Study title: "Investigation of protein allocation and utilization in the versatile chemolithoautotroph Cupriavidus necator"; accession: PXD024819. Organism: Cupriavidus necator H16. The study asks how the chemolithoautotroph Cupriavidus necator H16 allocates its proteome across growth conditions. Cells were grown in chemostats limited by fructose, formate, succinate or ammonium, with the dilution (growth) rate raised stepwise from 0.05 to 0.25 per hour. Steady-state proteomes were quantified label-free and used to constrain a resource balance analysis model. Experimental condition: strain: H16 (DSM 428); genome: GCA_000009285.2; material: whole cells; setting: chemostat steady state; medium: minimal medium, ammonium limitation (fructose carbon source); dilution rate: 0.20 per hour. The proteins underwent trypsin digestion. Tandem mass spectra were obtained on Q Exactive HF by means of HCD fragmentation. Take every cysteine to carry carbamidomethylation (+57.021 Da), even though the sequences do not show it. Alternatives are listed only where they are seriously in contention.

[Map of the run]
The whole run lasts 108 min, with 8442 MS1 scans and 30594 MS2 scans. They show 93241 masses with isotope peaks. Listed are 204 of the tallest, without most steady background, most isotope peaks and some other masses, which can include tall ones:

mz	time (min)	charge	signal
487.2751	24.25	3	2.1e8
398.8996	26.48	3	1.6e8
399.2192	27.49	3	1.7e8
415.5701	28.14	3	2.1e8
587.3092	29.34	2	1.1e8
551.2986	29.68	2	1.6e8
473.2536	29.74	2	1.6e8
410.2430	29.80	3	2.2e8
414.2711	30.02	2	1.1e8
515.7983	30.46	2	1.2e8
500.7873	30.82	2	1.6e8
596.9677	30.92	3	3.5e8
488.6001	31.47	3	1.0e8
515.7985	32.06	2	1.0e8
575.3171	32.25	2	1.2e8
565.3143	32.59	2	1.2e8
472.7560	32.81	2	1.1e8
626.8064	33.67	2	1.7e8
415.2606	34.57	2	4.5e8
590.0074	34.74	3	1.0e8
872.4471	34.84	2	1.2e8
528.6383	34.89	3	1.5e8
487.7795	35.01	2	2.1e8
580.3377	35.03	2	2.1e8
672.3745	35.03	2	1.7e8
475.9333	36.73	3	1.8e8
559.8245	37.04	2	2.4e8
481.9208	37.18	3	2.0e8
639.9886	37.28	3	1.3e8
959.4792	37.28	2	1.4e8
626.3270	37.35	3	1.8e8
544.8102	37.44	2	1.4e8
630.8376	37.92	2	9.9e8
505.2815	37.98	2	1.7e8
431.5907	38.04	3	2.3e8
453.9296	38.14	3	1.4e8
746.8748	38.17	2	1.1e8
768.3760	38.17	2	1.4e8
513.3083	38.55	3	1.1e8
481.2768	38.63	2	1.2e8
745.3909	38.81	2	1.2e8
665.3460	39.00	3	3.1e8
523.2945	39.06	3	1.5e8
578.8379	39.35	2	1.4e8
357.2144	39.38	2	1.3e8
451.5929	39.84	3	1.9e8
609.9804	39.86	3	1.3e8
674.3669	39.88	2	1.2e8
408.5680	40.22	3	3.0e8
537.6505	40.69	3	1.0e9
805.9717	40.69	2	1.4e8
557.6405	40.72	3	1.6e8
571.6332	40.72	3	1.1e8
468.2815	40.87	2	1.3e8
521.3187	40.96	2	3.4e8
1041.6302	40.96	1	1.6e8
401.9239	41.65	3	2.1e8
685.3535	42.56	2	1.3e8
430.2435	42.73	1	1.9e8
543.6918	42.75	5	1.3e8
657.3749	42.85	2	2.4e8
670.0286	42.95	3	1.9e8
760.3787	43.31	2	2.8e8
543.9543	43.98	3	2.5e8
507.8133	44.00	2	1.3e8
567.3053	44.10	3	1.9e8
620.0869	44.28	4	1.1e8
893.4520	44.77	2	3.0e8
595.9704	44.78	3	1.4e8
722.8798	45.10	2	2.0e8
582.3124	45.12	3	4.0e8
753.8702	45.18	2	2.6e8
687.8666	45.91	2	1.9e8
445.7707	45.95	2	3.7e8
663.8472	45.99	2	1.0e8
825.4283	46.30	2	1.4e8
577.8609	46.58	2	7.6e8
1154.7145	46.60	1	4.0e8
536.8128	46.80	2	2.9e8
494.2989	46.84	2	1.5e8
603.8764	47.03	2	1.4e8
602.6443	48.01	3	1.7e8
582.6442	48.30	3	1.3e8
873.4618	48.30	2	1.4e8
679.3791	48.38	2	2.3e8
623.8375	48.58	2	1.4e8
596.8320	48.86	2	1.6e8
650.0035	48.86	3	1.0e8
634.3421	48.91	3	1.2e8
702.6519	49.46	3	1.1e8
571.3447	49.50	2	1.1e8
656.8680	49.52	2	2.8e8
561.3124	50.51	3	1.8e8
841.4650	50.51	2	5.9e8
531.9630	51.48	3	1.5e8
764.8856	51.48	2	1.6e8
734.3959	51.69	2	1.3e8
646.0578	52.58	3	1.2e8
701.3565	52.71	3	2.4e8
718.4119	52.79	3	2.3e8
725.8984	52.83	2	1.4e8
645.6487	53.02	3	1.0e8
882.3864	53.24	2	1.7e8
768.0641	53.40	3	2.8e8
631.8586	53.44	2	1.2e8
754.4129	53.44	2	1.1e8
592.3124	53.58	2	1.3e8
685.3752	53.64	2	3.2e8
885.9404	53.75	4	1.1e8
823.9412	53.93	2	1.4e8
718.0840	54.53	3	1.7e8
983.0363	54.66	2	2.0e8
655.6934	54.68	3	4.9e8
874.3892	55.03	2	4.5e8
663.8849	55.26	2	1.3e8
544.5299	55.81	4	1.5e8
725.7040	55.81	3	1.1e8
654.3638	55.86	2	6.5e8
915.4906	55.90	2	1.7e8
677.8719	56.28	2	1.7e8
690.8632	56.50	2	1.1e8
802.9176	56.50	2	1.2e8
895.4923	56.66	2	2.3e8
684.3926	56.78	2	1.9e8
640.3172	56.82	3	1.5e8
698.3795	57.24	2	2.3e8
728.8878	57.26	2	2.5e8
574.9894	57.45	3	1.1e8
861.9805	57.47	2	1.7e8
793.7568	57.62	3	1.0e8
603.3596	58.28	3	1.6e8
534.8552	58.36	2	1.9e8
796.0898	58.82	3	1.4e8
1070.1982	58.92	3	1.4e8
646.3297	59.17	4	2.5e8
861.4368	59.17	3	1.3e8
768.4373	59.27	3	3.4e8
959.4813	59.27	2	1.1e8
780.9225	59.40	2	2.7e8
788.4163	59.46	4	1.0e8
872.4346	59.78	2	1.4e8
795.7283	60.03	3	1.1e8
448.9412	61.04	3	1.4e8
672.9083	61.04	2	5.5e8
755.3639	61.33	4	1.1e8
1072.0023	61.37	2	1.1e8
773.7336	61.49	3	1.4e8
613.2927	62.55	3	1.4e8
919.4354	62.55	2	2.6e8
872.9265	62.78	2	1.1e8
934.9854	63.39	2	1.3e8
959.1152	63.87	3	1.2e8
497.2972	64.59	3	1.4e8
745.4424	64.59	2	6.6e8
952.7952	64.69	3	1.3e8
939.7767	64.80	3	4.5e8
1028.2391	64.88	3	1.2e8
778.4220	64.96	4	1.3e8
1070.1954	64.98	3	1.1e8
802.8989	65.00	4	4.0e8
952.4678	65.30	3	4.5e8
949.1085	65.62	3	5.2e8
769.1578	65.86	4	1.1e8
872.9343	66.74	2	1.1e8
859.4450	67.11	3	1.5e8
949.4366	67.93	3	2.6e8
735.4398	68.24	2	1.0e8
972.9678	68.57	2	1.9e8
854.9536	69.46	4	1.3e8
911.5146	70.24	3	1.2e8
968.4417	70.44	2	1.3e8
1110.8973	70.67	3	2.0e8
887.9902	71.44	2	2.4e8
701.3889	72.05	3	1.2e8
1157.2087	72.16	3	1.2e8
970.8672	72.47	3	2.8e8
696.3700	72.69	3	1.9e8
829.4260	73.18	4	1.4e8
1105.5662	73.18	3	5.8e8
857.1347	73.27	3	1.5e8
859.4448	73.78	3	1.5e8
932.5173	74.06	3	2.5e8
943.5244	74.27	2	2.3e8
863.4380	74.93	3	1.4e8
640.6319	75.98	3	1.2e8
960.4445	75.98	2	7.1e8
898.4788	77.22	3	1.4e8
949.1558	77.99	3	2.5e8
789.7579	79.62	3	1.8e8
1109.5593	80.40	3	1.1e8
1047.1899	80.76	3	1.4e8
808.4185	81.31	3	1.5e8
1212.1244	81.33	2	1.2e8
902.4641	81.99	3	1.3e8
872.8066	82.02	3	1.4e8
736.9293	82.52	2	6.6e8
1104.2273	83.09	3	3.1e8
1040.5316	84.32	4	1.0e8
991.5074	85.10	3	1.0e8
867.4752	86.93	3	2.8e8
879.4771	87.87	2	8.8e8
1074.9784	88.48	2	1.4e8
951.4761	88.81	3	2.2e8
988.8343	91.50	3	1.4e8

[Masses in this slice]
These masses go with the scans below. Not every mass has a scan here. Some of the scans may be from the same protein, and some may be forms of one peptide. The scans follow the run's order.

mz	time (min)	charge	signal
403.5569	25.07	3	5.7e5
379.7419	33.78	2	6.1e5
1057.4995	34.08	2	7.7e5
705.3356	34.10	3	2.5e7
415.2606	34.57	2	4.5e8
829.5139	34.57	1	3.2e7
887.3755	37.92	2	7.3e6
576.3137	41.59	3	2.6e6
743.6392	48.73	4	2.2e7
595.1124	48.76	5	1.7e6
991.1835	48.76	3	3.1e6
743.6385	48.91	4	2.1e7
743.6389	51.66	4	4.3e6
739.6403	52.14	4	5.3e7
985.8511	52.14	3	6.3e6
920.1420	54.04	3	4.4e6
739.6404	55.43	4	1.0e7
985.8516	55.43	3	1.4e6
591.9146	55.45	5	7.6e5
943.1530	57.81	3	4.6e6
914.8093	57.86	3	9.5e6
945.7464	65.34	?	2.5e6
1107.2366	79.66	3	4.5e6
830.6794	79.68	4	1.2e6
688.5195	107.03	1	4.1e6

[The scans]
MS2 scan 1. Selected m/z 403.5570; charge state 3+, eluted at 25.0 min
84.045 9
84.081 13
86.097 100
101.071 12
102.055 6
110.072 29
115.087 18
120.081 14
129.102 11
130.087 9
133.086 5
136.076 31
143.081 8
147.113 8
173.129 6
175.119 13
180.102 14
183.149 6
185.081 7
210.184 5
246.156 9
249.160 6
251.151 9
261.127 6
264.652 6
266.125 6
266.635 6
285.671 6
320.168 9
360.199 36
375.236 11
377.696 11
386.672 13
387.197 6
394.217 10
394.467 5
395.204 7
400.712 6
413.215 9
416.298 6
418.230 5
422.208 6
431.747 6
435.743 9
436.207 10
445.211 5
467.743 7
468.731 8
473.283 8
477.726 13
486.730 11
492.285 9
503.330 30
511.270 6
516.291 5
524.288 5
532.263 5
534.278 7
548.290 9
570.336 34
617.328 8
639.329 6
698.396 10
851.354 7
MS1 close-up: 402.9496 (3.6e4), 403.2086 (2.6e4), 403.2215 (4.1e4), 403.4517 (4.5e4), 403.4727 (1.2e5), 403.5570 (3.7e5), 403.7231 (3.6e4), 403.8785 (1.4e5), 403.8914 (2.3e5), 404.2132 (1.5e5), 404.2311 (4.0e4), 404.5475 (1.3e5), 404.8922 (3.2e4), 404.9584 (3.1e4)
Annotation: 175.12 [y1 +R], 246.16 [y2 +A], 360.20 [y4 +GG], 473.28 [y5 +L], 570.34 [y6 +P], 285.67 [y6(2+)], 698.40 [y7 +Q], 418.23 [y8(2+) +H], 548.29 [y10(2+) +M(+15.99)I], 261.13 [b2 +IM(+15.99)], 511.27 [b4 +IH], 639.33 [b5 +Q], 320.17 [b5(2+)], 516.29 [y10-CH4SO(2+)], 84.05 [Imm-Q-NH3], 86.10 [Imm-L/I], 101.07 [Imm-Q], 110.07 [Imm-H]
Candidates, best first:
#1 IM(+15.99)IHQPLGGAR (confident)

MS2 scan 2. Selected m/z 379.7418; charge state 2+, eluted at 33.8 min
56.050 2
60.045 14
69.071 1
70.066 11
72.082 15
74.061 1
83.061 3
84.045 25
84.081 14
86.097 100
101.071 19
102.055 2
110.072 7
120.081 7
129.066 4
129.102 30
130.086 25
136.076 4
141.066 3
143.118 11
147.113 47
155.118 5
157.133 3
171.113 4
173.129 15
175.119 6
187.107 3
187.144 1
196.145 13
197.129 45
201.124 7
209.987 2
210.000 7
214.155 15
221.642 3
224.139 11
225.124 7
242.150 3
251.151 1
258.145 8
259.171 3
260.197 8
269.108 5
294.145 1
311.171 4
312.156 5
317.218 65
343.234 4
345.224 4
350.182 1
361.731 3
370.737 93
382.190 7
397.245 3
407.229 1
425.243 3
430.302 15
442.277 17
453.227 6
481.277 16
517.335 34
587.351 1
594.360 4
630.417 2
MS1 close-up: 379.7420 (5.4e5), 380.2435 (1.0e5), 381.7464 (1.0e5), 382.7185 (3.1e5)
Annotation: 147.11 [y1 +K], 260.20 [y2 +L], 317.22 [y3 +G], 430.30 [y4 +I], 517.34 [y5 +S], 259.17 [y5(2+)], 630.42 [y6 +L], 242.15 [b2 +QL], 129.10 [y1-H2O], 130.09 [y1-NH3], 224.14 [b2-H2O], 225.12 [b2-NH3], 311.17 [b3-H2O], 312.16 [b3-NH3], 425.24 [b4-NH3], 481.28 [b5-H2O], 594.36 [b6-H2O], 101.07 [a1], 214.16 [a2], 370.74 [p-H2O(2+)], 143.12 [internal IG-CO], 171.11 [internal IG], 173.13 [internal LS-CO], 201.12 [internal LS], 258.15 [internal SIG], 60.05 [Imm-S], 84.05 [Imm-Q-NH3], 84.08 [Imm-K-NH3], 86.10 [Imm-L/I]
Candidates, best first:
#1 QLSIGLK (confident)

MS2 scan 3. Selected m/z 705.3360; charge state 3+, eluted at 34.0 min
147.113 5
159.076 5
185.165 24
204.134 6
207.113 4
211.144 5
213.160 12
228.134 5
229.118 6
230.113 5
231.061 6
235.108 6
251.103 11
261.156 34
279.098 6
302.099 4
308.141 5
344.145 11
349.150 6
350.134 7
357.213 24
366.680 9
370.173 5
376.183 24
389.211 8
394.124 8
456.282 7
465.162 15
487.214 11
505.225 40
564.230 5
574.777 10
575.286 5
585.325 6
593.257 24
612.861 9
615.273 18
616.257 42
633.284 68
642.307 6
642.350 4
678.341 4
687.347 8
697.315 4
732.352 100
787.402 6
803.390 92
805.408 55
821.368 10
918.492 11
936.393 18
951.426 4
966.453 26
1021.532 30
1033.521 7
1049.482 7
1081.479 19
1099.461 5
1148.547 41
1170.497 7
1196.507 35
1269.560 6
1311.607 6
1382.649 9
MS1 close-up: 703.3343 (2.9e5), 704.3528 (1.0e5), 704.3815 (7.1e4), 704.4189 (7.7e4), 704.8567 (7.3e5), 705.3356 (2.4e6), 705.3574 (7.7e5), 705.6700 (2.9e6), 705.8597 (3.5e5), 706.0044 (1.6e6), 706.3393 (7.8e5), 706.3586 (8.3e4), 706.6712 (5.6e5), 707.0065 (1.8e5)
Annotation: 147.11 [y1 +K], 204.13 [y2 +G], 261.16 [y3 +G], 376.18 [y4 +D], 505.23 [y5 +E], 633.28 [y6 +Q], 732.35 [y7 +V], 366.68 [y7(2+)], 803.39 [y8 +A], 966.45 [y9 +Y], 1081.48 [y10 +D], 1196.51 [y11 +D], 951.43 [y17(2+)], 213.16 [b2 +VL], 456.28 [b4 +KD], 585.33 [b5 +E], 642.35 [b6 +G], 805.41 [b7 +Y], 918.49 [b8 +I], 1033.52 [b9 +D], 1148.55 [b10 +D], 574.78 [b10(2+)], 1311.61 [b11 +Y], 1382.65 [b12 +A], 487.21 [y5-H2O], 615.27 [y6-H2O], 616.26 [y6-NH3], 308.14 [y6-H2O(2+)], 787.40 [b7-H2O], 185.17 [a2], 207.11 [internal YA-CO], 228.13 [internal VQ], 229.12 [internal ID], 231.06 [internal DD], 235.11 [internal YA], 251.10 [internal DY-CO], 279.10 [internal DY], 302.10 [internal DEG], 344.15 [internal IDD], 350.13 [internal EGY], 357.21 [internal LKD], 394.12 [internal DDY], 465.16 [internal DEGY]
Candidates, best first:
#1 VLKDEGYIDDYAVQEDGGK (confident)

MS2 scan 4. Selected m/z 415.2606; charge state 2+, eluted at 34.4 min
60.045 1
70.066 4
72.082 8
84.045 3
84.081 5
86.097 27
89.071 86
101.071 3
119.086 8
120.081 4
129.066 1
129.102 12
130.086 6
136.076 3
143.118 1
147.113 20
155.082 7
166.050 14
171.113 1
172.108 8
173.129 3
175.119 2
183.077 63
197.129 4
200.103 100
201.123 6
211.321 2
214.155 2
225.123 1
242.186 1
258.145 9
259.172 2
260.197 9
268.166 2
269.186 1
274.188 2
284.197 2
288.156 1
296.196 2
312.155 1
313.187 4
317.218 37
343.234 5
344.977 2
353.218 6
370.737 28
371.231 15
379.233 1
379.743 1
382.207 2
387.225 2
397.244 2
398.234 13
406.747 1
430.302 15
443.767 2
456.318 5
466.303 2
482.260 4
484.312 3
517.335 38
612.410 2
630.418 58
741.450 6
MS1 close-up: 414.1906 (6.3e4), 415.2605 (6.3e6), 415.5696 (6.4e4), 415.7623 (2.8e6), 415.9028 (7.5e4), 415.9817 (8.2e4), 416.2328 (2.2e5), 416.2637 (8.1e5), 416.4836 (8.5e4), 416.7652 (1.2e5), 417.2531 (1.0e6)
Compared with scan 2, this peptide measures about 71.04 Da heavier. Shared peaks include scan 2's y1, y2, y3, y4, y5, y5(2+) and y6. Shifted by that mass: scan 2's b2 to 313.19 (b3 here).
Annotation: 147.11 [y1 +K], 260.20 [y2 +L], 317.22 [y3 +G], 430.30 [y4 +I], 517.34 [y5 +S], 259.17 [y5(2+)], 630.42 [y6 +L], 379.74 [y7(2+) +Q], 200.10 [b2 +AQ], 313.19 [b3 +L], 129.10 [y1-H2O], 130.09 [y1-NH3], 242.19 [y2-H2O], 612.41 [y6-H2O], 741.45 [y7-NH3], 370.74 [y7-H2O(2+)], 371.23 [y7-NH3(2+)], 183.08 [b2-NH3], 382.21 [b4-H2O], 172.11 [a2], 406.75 [p-NH3(2+)], 143.12 [internal IG-CO], 171.11 [internal IG], 173.13 [internal LS-CO], 201.12 [internal LS], 258.15 [internal SIG], 284.20 [internal IGL], 60.05 [Imm-S], 84.05 [Imm-Q-NH3], 84.08 [Imm-K-NH3], 86.10 [Imm-L/I], 101.07 [Imm-Q]
Candidates, best first:
#1 AQLSIGLK (confident)

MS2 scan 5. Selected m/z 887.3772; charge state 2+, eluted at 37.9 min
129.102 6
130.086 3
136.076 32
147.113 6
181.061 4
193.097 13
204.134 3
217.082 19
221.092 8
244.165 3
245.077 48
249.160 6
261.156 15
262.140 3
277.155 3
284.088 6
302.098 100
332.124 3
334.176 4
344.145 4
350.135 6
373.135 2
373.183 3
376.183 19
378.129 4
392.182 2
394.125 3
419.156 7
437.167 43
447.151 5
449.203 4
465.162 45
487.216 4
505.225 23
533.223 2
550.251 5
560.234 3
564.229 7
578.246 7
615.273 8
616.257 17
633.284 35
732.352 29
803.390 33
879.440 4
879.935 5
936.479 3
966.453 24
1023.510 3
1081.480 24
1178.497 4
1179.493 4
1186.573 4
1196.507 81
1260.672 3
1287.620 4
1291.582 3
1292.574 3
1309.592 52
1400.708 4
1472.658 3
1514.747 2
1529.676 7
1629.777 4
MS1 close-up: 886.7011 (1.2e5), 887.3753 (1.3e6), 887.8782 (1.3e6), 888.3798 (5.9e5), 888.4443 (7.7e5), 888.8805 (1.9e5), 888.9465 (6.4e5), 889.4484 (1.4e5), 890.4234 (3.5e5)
Against scan 3, the neutral mass is about 340.25 Da lighter. Recurring here: scan 3's y4, y5, y6, y7, y8, y9, y10 and y11. Shifted by that mass: scan 3's b5 to 245.08 (b2 here), b6 to 302.10 (b3 here), b7 to 465.16 (b4 here), b8 to 578.25 (b5 here).
Annotation: 147.11 [y1 +K], 204.13 [y2 +G], 261.16 [y3 +G], 376.18 [y4 +D], 505.23 [y5 +E], 633.28 [y6 +Q], 732.35 [y7 +V], 803.39 [y8 +A], 966.45 [y9 +Y], 1081.48 [y10 +D], 1196.51 [y11 +D], 1309.59 [y12 +I], 1472.66 [y13 +Y], 1529.68 [y14 +G], 245.08 [b2 +DE], 302.10 [b3 +G], 465.16 [b4 +Y], 578.25 [b5 +I], 129.10 [y1-H2O], 130.09 [y1-NH3], 487.22 [y5-H2O], 615.27 [y6-H2O], 616.26 [y6-NH3], 1178.50 [y11-H2O], 1291.58 [y12-H2O], 1292.57 [y12-NH3], 284.09 [b3-H2O], 447.15 [b4-H2O], 560.23 [b5-H2O], 217.08 [a2], 437.17 [a4], 550.25 [a5], 193.10 [internal GY-CO], 221.09 [internal GY], 249.16 [internal YI-CO], 277.16 [internal YI], 332.12 [internal EGY-H2O], 334.18 [internal GYI], 344.15 [internal IDD], 350.14 [internal EGY], 373.14 [internal QED], 392.18 [internal YID], 394.13 [internal DDY], 449.20 [internal GYID], 136.08 [Imm-Y], 1179.49 [y11-H2O+i]
Candidates, best first:
#1 DEGYIDDYAVQEDGGK (confident)

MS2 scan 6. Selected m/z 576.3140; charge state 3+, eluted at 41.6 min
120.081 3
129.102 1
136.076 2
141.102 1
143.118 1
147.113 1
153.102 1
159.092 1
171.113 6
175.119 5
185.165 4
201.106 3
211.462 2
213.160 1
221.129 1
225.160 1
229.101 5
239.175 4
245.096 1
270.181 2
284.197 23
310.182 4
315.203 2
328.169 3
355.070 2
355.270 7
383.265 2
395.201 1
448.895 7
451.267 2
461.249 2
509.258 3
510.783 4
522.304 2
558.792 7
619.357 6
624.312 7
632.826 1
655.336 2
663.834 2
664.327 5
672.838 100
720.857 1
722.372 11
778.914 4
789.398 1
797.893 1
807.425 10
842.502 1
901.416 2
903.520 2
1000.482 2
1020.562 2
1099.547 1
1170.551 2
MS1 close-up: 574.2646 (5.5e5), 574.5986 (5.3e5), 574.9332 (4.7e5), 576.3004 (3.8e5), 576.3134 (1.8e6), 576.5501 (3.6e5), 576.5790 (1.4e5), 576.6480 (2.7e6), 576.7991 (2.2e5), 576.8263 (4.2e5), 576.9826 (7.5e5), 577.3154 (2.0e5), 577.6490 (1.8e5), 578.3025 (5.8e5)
Annotation: 175.12 [y1 +R], 789.40 [y7], 395.20 [y7(2+)], 509.26 [y9(2+) +VE], 558.79 [y10(2+) +V], 624.31 [y11(2+) +M], 672.84 [y12(2+) +P], 722.37 [y13(2+) +V], 778.91 [y14(2+) +L], 807.43 [y15(2+) +G], 171.11 [b2 +LG], 284.20 [b3 +L], 383.27 [b4 +V], 901.42 [y8-NH3], 1000.48 [y9-NH3], 1099.55 [y10-NH3], 663.83 [y12-H2O(2+)], 664.33 [y12-NH3(2+)], 153.10 [b2-H2O], 143.12 [a2], 355.27 [a4], 185.17 [internal LV-CO], 201.11 [internal PM-CO], 213.16 [internal LV], 229.10 [internal PM], 270.18 [internal GLV], 328.17 [internal VPM]
Candidates, best first:
#1 LGLVPMVVEQSGRGER (confident)

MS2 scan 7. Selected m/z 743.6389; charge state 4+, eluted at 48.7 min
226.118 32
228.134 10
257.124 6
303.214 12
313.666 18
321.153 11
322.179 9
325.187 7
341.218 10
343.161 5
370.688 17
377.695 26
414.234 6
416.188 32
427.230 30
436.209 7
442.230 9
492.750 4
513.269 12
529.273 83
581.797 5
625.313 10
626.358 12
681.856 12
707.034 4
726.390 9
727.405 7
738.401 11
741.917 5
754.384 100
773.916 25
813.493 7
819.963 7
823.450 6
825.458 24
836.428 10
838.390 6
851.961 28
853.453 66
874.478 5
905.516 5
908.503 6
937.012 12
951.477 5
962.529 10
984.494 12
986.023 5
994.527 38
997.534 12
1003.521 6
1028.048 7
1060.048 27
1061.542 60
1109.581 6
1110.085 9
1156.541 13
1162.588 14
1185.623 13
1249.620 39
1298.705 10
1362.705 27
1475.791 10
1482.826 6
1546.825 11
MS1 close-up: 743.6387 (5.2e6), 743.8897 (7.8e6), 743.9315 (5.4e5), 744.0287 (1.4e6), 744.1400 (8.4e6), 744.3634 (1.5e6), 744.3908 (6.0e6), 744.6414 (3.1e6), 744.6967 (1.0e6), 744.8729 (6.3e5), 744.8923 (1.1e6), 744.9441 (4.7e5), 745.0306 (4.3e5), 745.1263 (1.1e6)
Annotation: 303.21 [y2 +RK], 836.43 [y7], 1061.54 [y9 +PQ], 1162.59 [y10 +T], 581.80 [y10(2+)], 1249.62 [y11 +S], 625.31 [y11(2+)], 1362.71 [y12 +I], 681.86 [y12(2+)], 1475.79 [y13 +I], 738.40 [y13(2+)], 1546.83 [y14 +A], 773.92 [y14(2+)], 823.45 [y15(2+) +V], 851.96 [y16(2+) +G], 908.50 [y17(2+) +L], 937.01 [y18(2+) +G], 994.53 [y19(2+) +N(+0.98)], 1060.05 [y20(2+) +M], 707.03 [y20(3+)], 1109.58 [y21(2+) +V], 416.19 [b4], 529.27 [b5 +I], 313.67 [b6(2+) +P], 754.38 [b7 +Q], 377.70 [b7(2+)], 853.45 [b8 +V], 427.23 [b8(2+)], 984.49 [b9 +M], 492.75 [b9(2+)], 1156.54 [b11 +N(+0.98)G], 1185.62 [y11-CH4SO], 1298.71 [y12-CH4SO], 1482.83 [y14-CH4SO], 741.92 [y14-CH4SO(2+)], 819.96 [y16-CH4SO(2+)], 962.53 [y19-CH4SO(2+)], 986.02 [y19-NH3(2+)], 1028.05 [y20-CH4SO(2+)], 726.39 [a7], 825.46 [a8], 226.12 [internal PQ], 228.13 [internal QV], 325.19 [internal PQV], 341.22 [internal LGVA], 343.16 [internal N(+0.98)GLG], 1110.09 [y21(2+)+i]
Candidates, best first:
#1 GRSDIPQVMN(+0.98)GLGVAIISTPQGLM(+15.99)TDRK (confident)

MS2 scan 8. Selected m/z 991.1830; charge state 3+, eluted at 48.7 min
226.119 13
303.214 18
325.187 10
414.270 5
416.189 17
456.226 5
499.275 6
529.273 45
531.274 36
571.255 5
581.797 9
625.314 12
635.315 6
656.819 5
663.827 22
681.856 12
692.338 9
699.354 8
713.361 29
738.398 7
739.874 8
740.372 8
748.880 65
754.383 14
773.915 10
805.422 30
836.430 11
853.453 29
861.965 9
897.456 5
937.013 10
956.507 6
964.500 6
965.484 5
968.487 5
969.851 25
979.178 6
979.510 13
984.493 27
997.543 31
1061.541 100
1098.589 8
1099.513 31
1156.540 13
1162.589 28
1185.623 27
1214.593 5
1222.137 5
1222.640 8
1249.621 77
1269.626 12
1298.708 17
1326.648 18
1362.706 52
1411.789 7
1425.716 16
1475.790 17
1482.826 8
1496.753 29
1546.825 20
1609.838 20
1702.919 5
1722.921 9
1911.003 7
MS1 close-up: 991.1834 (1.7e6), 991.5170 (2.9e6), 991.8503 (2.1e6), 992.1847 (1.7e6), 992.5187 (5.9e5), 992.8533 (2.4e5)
Same neutral mass as scan 7, at another charge and at about the same time. The peaks in common include scan 7's y11(2+), y12, y12(2+), y13, y13(2+), y14, y14(2+) and y18(2+).
Annotation: 303.21 [y2 +RK], 836.43 [y7], 1061.54 [y9 +PQ], 531.27 [y9(2+)], 1162.59 [y10 +T], 581.80 [y10(2+)], 1249.62 [y11 +S], 625.31 [y11(2+)], 1362.71 [y12 +I], 681.86 [y12(2+)], 1475.79 [y13 +I], 738.40 [y13(2+)], 1546.83 [y14 +A], 773.92 [y14(2+)], 1702.92 [y16 +GV], 937.01 [y18(2+) +GL], 1222.14 [y23(2+)], 416.19 [b4], 529.27 [b5 +I], 754.38 [b7 +PQ], 853.45 [b8 +V], 984.49 [b9 +M], 1099.51 [b10 +N(+0.98)], 1156.54 [b11 +G], 1269.63 [b12 +L], 635.32 [b12(2+)], 1326.65 [b13 +G], 663.83 [b13(2+)], 1425.72 [b14 +V], 713.36 [b14(2+)], 1496.75 [b15 +A], 748.88 [b15(2+)], 1609.84 [b16 +I], 805.42 [b16(2+)], 1722.92 [b17 +I], 861.97 [b17(2+)], 1911.00 [b19 +ST], 997.54 [y9-CH4SO], 499.28 [y9-CH4SO(2+)], 1098.59 [y10-CH4SO], 1185.62 [y11-CH4SO], 1298.71 [y12-CH4SO], 1411.79 [y13-CH4SO], 1482.83 [y14-CH4SO], 739.87 [b15-H2O(2+)], 740.37 [b15-NH3(2+)], 969.85 [p-CH4SO(3+)], 226.12 [internal PQ], 325.19 [internal PQV], 456.23 [internal PQVM], 571.26 [internal PQVMN(+0.98)], 1222.64 [y23(2+)+i]
Candidates, best first:
#1 GRSDIPQVMN(+0.98)GLGVAIISTPQGLM(+15.99)TDRK (confident)

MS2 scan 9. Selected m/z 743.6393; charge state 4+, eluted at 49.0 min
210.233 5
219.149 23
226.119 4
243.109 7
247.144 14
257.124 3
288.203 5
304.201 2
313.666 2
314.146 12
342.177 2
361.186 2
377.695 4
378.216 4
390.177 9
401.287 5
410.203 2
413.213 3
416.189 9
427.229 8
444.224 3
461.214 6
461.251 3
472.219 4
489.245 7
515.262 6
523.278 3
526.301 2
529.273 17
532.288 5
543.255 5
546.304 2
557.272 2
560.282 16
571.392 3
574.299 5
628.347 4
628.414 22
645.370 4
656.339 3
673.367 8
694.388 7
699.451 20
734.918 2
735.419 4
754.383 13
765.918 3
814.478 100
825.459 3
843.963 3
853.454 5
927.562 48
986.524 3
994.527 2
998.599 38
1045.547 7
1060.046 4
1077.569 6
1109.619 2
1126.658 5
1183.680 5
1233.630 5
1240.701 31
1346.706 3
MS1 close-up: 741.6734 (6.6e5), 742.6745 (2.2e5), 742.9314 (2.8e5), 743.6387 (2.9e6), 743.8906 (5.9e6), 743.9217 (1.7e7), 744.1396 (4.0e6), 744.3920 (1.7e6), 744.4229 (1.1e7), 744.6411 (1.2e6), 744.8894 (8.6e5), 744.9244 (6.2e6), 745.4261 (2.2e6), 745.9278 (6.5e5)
Same neutral mass as scan 8, at another charge and at about the same time. A modification may sit on another residue here, which would move the fragments between the two sites. The peaks in common include that scan's b4, b5, b7 and b8.
Annotation: 1045.55 [y9], 523.28 [y9(2+)], 1233.63 [y11 +ST], 1346.71 [y12 +I], 765.92 [y14(2+) +AI], 843.96 [y16(2+) +GV], 986.52 [y19(2+) +N(+0.98)GL], 1060.05 [y20(2+) +M(+15.99)], 416.19 [b4], 529.27 [b5 +I], 313.67 [b6(2+) +P], 754.38 [b7 +Q], 377.70 [b7(2+)], 853.45 [b8 +V], 427.23 [b8(2+)], 825.46 [a8]
Candidates, best first:
#1 GRSDIPQVM(+15.99)N(+0.98)GLGVAIISTPQGLMTDRK (probable)

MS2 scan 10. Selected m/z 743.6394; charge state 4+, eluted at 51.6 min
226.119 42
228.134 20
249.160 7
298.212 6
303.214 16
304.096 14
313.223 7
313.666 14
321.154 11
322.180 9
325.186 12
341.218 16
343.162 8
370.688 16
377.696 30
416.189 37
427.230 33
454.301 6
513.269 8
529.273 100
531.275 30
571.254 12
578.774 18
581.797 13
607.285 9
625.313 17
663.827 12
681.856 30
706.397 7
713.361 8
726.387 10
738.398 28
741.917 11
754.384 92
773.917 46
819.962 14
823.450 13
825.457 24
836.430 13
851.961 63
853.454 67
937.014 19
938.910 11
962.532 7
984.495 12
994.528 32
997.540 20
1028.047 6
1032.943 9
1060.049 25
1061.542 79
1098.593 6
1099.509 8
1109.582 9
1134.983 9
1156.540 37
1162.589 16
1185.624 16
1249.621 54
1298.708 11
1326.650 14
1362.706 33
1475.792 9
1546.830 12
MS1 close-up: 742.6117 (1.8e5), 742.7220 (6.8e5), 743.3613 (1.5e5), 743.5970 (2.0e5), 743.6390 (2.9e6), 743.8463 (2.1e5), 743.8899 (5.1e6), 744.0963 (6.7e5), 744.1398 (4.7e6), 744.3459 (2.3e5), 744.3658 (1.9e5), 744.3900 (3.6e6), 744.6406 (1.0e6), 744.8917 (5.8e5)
The same precursor as scan 9, but 3 min later. A modification may sit on another residue here, which would move the fragments between the two sites. The peaks in common include scan 9's b4, b5, b6(2+), b7, b7(2+), b8, b8(2+) and y20(2+).
Annotation: 303.21 [y2 +RK], 836.43 [y7], 1061.54 [y9 +PQ], 531.28 [y9(2+)], 1162.59 [y10 +T], 581.80 [y10(2+)], 1249.62 [y11 +S], 625.31 [y11(2+)], 1362.71 [y12 +I], 681.86 [y12(2+)], 1475.79 [y13 +I], 738.40 [y13(2+)], 1546.83 [y14 +A], 773.92 [y14(2+)], 823.45 [y15(2+) +V], 851.96 [y16(2+) +G], 937.01 [y18(2+) +GL], 994.53 [y19(2+) +N(+0.98)], 1060.05 [y20(2+) +M], 1109.58 [y21(2+) +V], 416.19 [b4], 529.27 [b5 +I], 313.67 [b6(2+) +P], 754.38 [b7 +Q], 377.70 [b7(2+)], 853.45 [b8 +V], 427.23 [b8(2+)], 984.50 [b9 +M], 1156.54 [b11 +N(+0.98)G], 578.77 [b11(2+)], 1326.65 [b13 +LG], 663.83 [b13(2+)], 713.36 [b14(2+) +V], 997.54 [y9-CH4SO], 1098.59 [y10-CH4SO], 1185.62 [y11-CH4SO], 1298.71 [y12-CH4SO], 706.40 [y13-CH4SO(2+)], 741.92 [y14-CH4SO(2+)], 819.96 [y16-CH4SO(2+)], 962.53 [y19-CH4SO(2+)], 1028.05 [y20-CH4SO(2+)], 726.39 [a7], 825.46 [a8], 226.12 [internal PQ], 228.13 [internal QV], 298.21 [internal AII], 304.10 [internal MN(+0.98)G], 325.19 [internal PQV], 341.22 [internal LGVA], 343.16 [internal N(+0.98)GLG], 571.25 [internal PQVMN(+0.98)]
Candidates, best first:
#1 GRSDIPQVMN(+0.98)GLGVAIISTPQGLM(+15.99)TDRK (confident)

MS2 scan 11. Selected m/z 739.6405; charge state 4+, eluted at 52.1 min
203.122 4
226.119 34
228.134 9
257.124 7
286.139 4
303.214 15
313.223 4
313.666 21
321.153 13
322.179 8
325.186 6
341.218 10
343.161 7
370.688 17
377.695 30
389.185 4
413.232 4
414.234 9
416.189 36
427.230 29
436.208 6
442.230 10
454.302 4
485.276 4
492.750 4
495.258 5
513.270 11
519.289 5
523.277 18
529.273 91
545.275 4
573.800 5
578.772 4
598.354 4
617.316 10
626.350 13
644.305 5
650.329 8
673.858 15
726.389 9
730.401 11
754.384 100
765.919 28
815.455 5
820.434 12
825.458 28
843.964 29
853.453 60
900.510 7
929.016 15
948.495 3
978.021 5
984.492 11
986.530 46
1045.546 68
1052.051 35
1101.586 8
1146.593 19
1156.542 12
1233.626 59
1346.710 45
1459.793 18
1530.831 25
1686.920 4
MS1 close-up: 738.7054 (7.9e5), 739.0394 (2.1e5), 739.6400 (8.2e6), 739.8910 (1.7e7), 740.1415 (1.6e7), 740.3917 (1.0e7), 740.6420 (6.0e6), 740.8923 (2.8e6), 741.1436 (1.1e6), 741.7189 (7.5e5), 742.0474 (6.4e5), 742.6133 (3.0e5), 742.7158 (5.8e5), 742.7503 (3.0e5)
Relative to scan 7, the neutral mass is about 15.99 Da lighter. Recurring here: that scan's b7, b7(2+), b8, b8(2+), b9, b9(2+), b11 and y2. Moved by the same mass, divided by the ion's charge: that scan's y7 to 820.43, y9 to 1045.55, y10 to 1146.59, y10(2+) to 573.80, y11 to 1233.63.
Annotation: 303.21 [y2 +RK], 519.29 [y4 +TD], 650.33 [y5 +M], 820.43 [y7 +GL], 948.50 [y8 +Q], 1045.55 [y9 +P], 523.28 [y9(2+)], 1146.59 [y10 +T], 573.80 [y10(2+)], 1233.63 [y11 +S], 617.32 [y11(2+)], 1346.71 [y12 +I], 673.86 [y12(2+)], 1459.79 [y13 +I], 730.40 [y13(2+)], 1530.83 [y14 +A], 765.92 [y14(2+)], 815.46 [y15(2+) +V], 1686.92 [y16 +G], 843.96 [y16(2+)], 900.51 [y17(2+) +L], 929.02 [y18(2+) +G], 986.53 [y19(2+) +N(+0.98)], 1052.05 [y20(2+) +M], 1101.59 [y21(2+) +V], 416.19 [b4], 529.27 [b5 +I], 313.67 [b6(2+) +P], 754.38 [b7 +Q], 377.70 [b7(2+)], 853.45 [b8 +V], 427.23 [b8(2+)], 984.49 [b9 +M], 492.75 [b9(2+)], 1156.54 [b11 +N(+0.98)G], 578.77 [b11(2+)], 978.02 [y19-NH3(2+)], 726.39 [a7], 825.46 [a8], 226.12 [internal PQ], 228.13 [internal QV], 286.14 [internal N(+0.98)GL], 325.19 [internal PQV], 341.22 [internal LGVA], 343.16 [internal N(+0.98)GLG]
Candidates, best first:
#1 GRSDIPQVMN(+0.98)GLGVAIISTPQGLMTDRK (confident)

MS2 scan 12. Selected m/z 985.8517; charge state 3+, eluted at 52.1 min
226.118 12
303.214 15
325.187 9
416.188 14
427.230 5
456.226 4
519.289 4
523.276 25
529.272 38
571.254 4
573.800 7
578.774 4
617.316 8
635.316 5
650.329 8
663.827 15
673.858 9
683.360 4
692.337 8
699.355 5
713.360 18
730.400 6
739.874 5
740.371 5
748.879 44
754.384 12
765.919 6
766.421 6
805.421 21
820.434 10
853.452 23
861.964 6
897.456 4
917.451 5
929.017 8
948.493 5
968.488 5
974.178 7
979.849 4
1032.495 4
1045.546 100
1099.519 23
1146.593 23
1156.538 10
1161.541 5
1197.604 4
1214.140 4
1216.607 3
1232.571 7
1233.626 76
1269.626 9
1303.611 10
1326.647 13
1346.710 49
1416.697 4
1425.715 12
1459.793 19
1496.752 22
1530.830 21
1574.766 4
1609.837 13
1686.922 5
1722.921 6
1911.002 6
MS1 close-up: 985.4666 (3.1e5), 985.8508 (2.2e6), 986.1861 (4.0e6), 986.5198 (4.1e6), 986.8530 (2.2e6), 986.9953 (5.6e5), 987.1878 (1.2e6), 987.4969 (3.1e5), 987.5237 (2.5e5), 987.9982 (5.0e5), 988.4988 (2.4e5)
Same neutral mass as scan 11, at another charge and at about the same time. The peaks in common include scan 11's y12, y12(2+), y13, y13(2+), y14, y14(2+), y16 and y18(2+).
Annotation: 303.21 [y2 +RK], 519.29 [y4 +TD], 650.33 [y5 +M], 820.43 [y7 +GL], 948.49 [y8 +Q], 1045.55 [y9 +P], 523.28 [y9(2+)], 1146.59 [y10 +T], 573.80 [y10(2+)], 1233.63 [y11 +S], 617.32 [y11(2+)], 1346.71 [y12 +I], 673.86 [y12(2+)], 1459.79 [y13 +I], 730.40 [y13(2+)], 1530.83 [y14 +A], 765.92 [y14(2+)], 1686.92 [y16 +GV], 929.02 [y18(2+) +GL], 1214.14 [y23(2+)], 416.19 [b4], 529.27 [b5 +I], 754.38 [b7 +PQ], 853.45 [b8 +V], 427.23 [b8(2+)], 1099.52 [b10 +MN(+0.98)], 1156.54 [b11 +G], 578.77 [b11(2+)], 1269.63 [b12 +L], 635.32 [b12(2+)], 1326.65 [b13 +G], 663.83 [b13(2+)], 1425.72 [b14 +V], 713.36 [b14(2+)], 1496.75 [b15 +A], 748.88 [b15(2+)], 1609.84 [b16 +I], 805.42 [b16(2+)], 1722.92 [b17 +I], 861.96 [b17(2+)], 1911.00 [b19 +ST], 1216.61 [y11-NH3], 739.87 [b15-H2O(2+)], 740.37 [b15-NH3(2+)], 979.85 [p-H2O(3+)], 226.12 [internal PQ], 325.19 [internal PQV], 456.23 [internal PQVM], 571.25 [internal PQVMN(+0.98)], 766.42 [y14(2+)+i]
Candidates, best first:
#1 GRSDIPQVMN(+0.98)GLGVAIISTPQGLMTDRK (confident)

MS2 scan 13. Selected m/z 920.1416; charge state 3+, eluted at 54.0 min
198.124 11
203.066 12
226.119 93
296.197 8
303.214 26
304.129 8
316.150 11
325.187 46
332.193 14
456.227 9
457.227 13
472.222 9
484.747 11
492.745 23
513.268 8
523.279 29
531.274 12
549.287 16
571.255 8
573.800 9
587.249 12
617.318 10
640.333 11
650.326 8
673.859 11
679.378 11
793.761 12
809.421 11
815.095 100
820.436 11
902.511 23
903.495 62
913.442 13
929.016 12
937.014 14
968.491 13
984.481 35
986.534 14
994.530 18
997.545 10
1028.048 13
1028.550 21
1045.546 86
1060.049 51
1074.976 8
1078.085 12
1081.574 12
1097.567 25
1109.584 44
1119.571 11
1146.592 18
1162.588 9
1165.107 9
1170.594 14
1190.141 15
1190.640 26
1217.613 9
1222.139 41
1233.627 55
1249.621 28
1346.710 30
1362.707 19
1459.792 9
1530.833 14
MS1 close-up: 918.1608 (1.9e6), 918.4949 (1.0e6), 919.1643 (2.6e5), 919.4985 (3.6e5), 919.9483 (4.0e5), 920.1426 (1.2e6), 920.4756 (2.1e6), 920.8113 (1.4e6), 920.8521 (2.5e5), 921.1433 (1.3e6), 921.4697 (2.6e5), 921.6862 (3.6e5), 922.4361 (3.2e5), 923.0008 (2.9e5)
Relative to scan 7, the neutral mass is about 213.12 Da lighter. Shared peaks include scan 7's y2, y20(2+) and y21(2+). Shifted by that mass: scan 7's b4 to 203.07 (b2 here), b5 to 316.15 (b3 here), b8 to 640.33 (b6 here).
Annotation: 303.21 [y2 +RK], 650.33 [y5 +MTD], 820.44 [y7 +GL], 1045.55 [y9 +PQ], 523.28 [y9(2+)], 1146.59 [y10 +T], 573.80 [y10(2+)], 1233.63 [y11 +S], 617.32 [y11(2+)], 1346.71 [y12 +I], 673.86 [y12(2+)], 1459.79 [y13 +I], 1530.83 [y14 +A], 929.02 [y18(2+)], 986.53 [y19(2+) +N(+0.98)], 1060.05 [y20(2+) +M(+15.99)], 1109.58 [y21(2+) +V], 1222.14 [y23(2+) +PQ], 815.10 [y23(3+)], 203.07 [b2 +SD], 316.15 [b3 +I], 640.33 [b6 +PQV], 1028.05 [y20-CH4SO(2+)], 1165.11 [y22-NH3(2+)], 1190.14 [y23-CH4SO(2+)], 325.19 [internal PQV], 472.22 [internal PQVM(+15.99)], 587.25 [internal PQVM(+15.99)N(+0.98)], 1028.55 [y20-CH4SO(2+)+i], 1190.64 [y23-CH4SO(2+)+i]
Candidates, best first:
#1 SDIPQVM(+15.99)N(+0.98)GLGVAIISTPQGLMTDRK (confident)

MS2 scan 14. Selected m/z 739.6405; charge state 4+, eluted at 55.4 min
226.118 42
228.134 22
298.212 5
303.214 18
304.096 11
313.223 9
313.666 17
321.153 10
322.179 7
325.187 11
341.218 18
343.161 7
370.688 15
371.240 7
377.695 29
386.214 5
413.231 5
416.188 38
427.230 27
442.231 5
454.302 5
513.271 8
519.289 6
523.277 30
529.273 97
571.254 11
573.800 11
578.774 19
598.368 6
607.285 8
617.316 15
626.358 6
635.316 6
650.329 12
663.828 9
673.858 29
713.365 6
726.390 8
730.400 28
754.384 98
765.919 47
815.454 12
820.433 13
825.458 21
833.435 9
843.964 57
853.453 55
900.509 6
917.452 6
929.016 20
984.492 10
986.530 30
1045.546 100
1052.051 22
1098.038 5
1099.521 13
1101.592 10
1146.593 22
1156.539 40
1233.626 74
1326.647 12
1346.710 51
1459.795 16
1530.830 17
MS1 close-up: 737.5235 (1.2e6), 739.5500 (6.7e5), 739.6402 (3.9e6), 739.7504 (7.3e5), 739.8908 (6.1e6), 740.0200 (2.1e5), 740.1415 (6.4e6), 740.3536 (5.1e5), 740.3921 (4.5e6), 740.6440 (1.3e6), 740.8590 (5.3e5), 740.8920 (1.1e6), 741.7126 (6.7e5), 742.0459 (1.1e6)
The same precursor as scan 11, but 3 min later. The peaks in common include that scan's y14(2+), y15(2+), y16(2+), y17(2+), y18(2+), y19(2+), y20(2+) and y21(2+).
Annotation: 303.21 [y2 +RK], 519.29 [y4 +TD], 650.33 [y5 +M], 820.43 [y7 +GL], 1045.55 [y9 +PQ], 523.28 [y9(2+)], 1146.59 [y10 +T], 573.80 [y10(2+)], 1233.63 [y11 +S], 617.32 [y11(2+)], 1346.71 [y12 +I], 673.86 [y12(2+)], 1459.80 [y13 +I], 730.40 [y13(2+)], 1530.83 [y14 +A], 765.92 [y14(2+)], 815.45 [y15(2+) +V], 843.96 [y16(2+) +G], 900.51 [y17(2+) +L], 929.02 [y18(2+) +G], 986.53 [y19(2+) +N(+0.98)], 1052.05 [y20(2+) +M], 1101.59 [y21(2+) +V], 416.19 [b4], 529.27 [b5 +I], 313.67 [b6(2+) +P], 754.38 [b7 +Q], 377.70 [b7(2+)], 853.45 [b8 +V], 427.23 [b8(2+)], 984.49 [b9 +M], 1099.52 [b10 +N(+0.98)], 1156.54 [b11 +G], 578.77 [b11(2+)], 635.32 [b12(2+) +L], 1326.65 [b13 +G], 663.83 [b13(2+)], 713.37 [b14(2+) +V], 726.39 [a7], 825.46 [a8], 226.12 [internal PQ], 228.13 [internal QV], 298.21 [internal AII], 304.10 [internal MN(+0.98)G], 325.19 [internal PQV], 341.22 [internal LGVA], 343.16 [internal N(+0.98)GLG], 571.25 [internal PQVMN(+0.98)]
Candidates, best first:
#1 GRSDIPQVMN(+0.98)GLGVAIISTPQGLMTDRK (confident)

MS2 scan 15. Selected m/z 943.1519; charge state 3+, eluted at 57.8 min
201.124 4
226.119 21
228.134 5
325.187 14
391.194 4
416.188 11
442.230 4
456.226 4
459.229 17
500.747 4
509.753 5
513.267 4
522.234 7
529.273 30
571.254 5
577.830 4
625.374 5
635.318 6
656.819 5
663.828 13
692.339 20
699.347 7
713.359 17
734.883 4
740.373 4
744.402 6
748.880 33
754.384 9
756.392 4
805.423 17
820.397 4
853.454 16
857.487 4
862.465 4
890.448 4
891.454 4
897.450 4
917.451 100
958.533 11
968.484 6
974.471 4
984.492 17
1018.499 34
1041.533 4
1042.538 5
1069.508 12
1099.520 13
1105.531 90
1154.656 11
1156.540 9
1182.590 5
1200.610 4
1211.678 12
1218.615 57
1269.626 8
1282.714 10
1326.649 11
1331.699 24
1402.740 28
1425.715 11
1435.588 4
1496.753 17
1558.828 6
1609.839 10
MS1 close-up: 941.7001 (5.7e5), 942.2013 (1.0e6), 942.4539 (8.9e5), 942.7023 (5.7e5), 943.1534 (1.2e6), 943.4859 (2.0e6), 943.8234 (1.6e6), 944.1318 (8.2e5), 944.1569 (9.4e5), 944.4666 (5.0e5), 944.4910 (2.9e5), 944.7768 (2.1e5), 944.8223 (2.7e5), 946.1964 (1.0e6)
Relative to scan 11, this peptide measures about 128.10 Da lighter. Recurring here: that scan's b4, b5, b7, b8, b9 and b11. Shifted by that mass: scan 11's y4 to 391.19 (y3 here), y5 to 522.23 (y4 here), y7 to 692.34 (y6 here), y8 to 820.40 (y7 here), y9 to 917.45 (y8 here).
Annotation: 391.19 [y3 +TDR], 522.23 [y4 +M], 635.32 [y5 +L], 692.34 [y6 +G], 820.40 [y7 +Q], 917.45 [y8 +P], 459.23 [y8(2+)], 1018.50 [y9 +T], 509.75 [y9(2+)], 1105.53 [y10 +S], 1218.62 [y11 +I], 1331.70 [y12 +I], 1402.74 [y13 +A], 1558.83 [y15 +GV], 416.19 [b4], 529.27 [b5 +I], 754.38 [b7 +PQ], 853.45 [b8 +V], 984.49 [b9 +M], 1099.52 [b10 +N(+0.98)], 1156.54 [b11 +G], 1269.63 [b12 +L], 1326.65 [b13 +G], 663.83 [b13(2+)], 1425.72 [b14 +V], 713.36 [b14(2+)], 1496.75 [b15 +A], 748.88 [b15(2+)], 1609.84 [b16 +I], 805.42 [b16(2+)], 500.75 [y9-H2O(2+)], 1200.61 [y11-H2O], 740.37 [b15-NH3(2+)], 201.12 [internal IS], 226.12 [internal PQ], 228.13 [internal QV], 325.19 [internal PQV], 456.23 [internal PQVM], 571.25 [internal PQVMN(+0.98)]
Candidates, best first:
#1 GRSDIPQVMN(+0.98)GLGVAIISTPQGLMTDR (confident)

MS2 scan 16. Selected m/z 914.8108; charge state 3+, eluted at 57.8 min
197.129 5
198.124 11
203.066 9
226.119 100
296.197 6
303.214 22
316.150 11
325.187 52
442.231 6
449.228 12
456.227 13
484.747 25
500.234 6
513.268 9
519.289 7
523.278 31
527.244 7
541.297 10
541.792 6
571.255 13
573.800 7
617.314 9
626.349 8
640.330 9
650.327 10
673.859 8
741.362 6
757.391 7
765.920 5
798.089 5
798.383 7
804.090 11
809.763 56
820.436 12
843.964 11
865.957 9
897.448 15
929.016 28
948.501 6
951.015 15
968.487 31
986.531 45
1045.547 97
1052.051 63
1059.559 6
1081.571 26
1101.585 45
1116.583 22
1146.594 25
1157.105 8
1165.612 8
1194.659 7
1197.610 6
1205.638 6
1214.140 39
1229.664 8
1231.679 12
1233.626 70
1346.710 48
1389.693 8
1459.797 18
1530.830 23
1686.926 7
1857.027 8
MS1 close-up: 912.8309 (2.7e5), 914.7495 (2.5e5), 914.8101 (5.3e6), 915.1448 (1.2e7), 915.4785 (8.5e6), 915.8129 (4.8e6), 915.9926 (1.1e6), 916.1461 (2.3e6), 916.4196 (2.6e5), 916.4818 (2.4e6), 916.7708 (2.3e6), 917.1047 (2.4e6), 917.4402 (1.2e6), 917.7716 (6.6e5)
Against scan 13, the neutral mass is about 15.99 Da lighter. The peaks in common include that scan's y11, y11(2+), y12, y12(2+), y13, y14, y18(2+) and y19(2+). Moved by the same mass, divided by the ion's charge: scan 13's y20(2+) to 1052.05, y21(2+) to 1101.59, y23(2+) to 1214.14, y23(3+) to 809.76.
Annotation: 303.21 [y2 +RK], 519.29 [y4 +TD], 650.33 [y5 +M], 820.44 [y7 +GL], 948.50 [y8 +Q], 1045.55 [y9 +P], 523.28 [y9(2+)], 1146.59 [y10 +T], 573.80 [y10(2+)], 1233.63 [y11 +S], 617.31 [y11(2+)], 1346.71 [y12 +I], 673.86 [y12(2+)], 1459.80 [y13 +I], 1530.83 [y14 +A], 765.92 [y14(2+)], 1686.93 [y16 +GV], 843.96 [y16(2+)], 1857.03 [y18 +GL], 929.02 [y18(2+)], 986.53 [y19(2+) +N(+0.98)], 1052.05 [y20(2+) +M], 1101.59 [y21(2+) +V], 1165.61 [y22(2+) +Q], 1214.14 [y23(2+) +P], 809.76 [y23(3+)], 203.07 [b2 +SD], 316.15 [b3 +I], 640.33 [b6 +PQV], 1157.11 [y22-NH3(2+)], 1205.64 [y23-NH3(2+)], 198.12 [internal PQ-CO], 226.12 [internal PQ], 325.19 [internal PQV], 456.23 [internal PQVM], 571.26 [internal PQVMN(+0.98)]
Candidates, best first:
#1 SDIPQVMN(+0.98)GLGVAIISTPQGLMTDRK (confident)

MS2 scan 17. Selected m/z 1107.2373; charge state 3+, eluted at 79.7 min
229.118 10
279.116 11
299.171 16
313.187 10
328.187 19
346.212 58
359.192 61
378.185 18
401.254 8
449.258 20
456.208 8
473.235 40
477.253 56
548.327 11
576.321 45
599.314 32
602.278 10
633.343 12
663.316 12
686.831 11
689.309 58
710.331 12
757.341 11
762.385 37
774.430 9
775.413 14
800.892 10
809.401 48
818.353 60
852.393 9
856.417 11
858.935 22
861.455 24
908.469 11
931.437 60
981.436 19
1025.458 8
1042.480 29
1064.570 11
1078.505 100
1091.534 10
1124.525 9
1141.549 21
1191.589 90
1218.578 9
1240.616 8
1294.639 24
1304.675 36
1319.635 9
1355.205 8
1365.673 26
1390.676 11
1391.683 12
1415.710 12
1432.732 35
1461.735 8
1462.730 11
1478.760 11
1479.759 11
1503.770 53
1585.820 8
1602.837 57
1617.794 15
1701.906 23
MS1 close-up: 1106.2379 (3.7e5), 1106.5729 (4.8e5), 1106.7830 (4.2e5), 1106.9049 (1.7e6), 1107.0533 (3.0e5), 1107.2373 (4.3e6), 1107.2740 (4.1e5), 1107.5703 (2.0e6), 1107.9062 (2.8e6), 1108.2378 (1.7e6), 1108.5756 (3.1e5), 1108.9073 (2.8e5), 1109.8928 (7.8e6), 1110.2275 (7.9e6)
Annotation: 359.19 [y3 +PDK], 473.24 [y4 +N], 602.28 [y5 +E], 689.31 [y6 +S], 818.35 [y7 +E], 931.44 [y8 +L], 1078.51 [y9 +F], 1191.59 [y10 +L], 1304.68 [y11 +L], 1432.73 [y12 +Q], 1503.77 [y13 +A], 1602.84 [y14 +V], 1701.91 [y15 +V], 346.21 [b3 +VVF], 477.25 [b4 +M], 576.32 [b5 +V], 633.34 [b6 +G], 762.39 [b7 +E], 861.46 [b8 +V], 1218.58 [b11 +NDQ], 1319.64 [b12 +T], 1390.68 [b13 +A], 1617.79 [b15 +NL], 456.21 [y4-NH3], 1415.71 [y12-NH3], 1585.82 [y14-NH3], 449.26 [a4], 548.33 [a5], 229.12 [internal EV], 279.12 [internal FM], 299.17 [internal ANL], 313.19 [internal AQL], 378.19 [internal VFM], 1391.68 [b13+i]
Candidates, best first:
#1 VVFMVGEVNDQTANLVVAQLLFLESENPDK with an M+1 precursor (confident)

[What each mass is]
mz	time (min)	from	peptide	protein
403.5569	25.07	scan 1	IM(+15.99)IHQPLGGAR	clpP
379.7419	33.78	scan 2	QLSIGLK	rpsH
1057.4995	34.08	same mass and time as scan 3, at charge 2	VLKDEGYIDDYAVQEDGGK	rpsH
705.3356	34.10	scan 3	VLKDEGYIDDYAVQEDGGK	rpsH
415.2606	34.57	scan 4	AQLSIGLK	rpsH
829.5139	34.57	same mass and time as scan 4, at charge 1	AQLSIGLK	rpsH
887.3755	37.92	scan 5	DEGYIDDYAVQEDGGK	rpsH
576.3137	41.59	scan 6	LGLVPMVVEQSGRGER	clpP
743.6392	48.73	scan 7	GRSDIPQVMN(+0.98)GLGVAIISTPQGLM(+15.99)TDRK	rpsH
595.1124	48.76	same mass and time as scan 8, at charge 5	GRSDIPQVMN(+0.98)GLGVAIISTPQGLM(+15.99)TDRK	rpsH
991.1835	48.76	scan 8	GRSDIPQVMN(+0.98)GLGVAIISTPQGLM(+15.99)TDRK	rpsH
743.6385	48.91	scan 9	GRSDIPQVM(+15.99)N(+0.98)GLGVAIISTPQGLMTDRK	rpsH
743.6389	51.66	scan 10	GRSDIPQVMN(+0.98)GLGVAIISTPQGLM(+15.99)TDRK	rpsH
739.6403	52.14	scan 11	GRSDIPQVMN(+0.98)GLGVAIISTPQGLMTDRK	rpsH
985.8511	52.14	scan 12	GRSDIPQVMN(+0.98)GLGVAIISTPQGLMTDRK	rpsH
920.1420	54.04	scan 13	SDIPQVM(+15.99)N(+0.98)GLGVAIISTPQGLMTDRK	rpsH
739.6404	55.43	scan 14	GRSDIPQVMN(+0.98)GLGVAIISTPQGLMTDRK	rpsH
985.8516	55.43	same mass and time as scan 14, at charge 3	GRSDIPQVMN(+0.98)GLGVAIISTPQGLMTDRK	rpsH
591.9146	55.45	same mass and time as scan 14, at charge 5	GRSDIPQVMN(+0.98)GLGVAIISTPQGLMTDRK	rpsH
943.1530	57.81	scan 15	GRSDIPQVMN(+0.98)GLGVAIISTPQGLMTDR	rpsH
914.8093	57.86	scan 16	SDIPQVMN(+0.98)GLGVAIISTPQGLMTDRK	rpsH
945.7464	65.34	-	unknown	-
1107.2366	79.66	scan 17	VVFMVGEVNDQTANLVVAQLLFLESENPDK with an M+1 precursor	clpP
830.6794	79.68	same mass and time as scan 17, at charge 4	VVFMVGEVNDQTANLVVAQLLFLESENPDK with an M+1 precursor	clpP
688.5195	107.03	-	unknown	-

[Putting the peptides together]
- Scans 1, 6 and 17: 3 peptides of ATP-dependent Clp protease proteolytic subunit (clpP, Q0KBK4). These scans cover residues 23-38, 51-80 and 142-152 of its 216 residues.
- Scans 2, 3, 4, 5, 7, 8, 9, 10, 11, 12, 13, 14, 15 and 16: 7 peptides of Small ribosomal subunit protein uS8 (rpsH, Q0K633). These scans cover residues 39-65 and 89-116 of its 131 residues.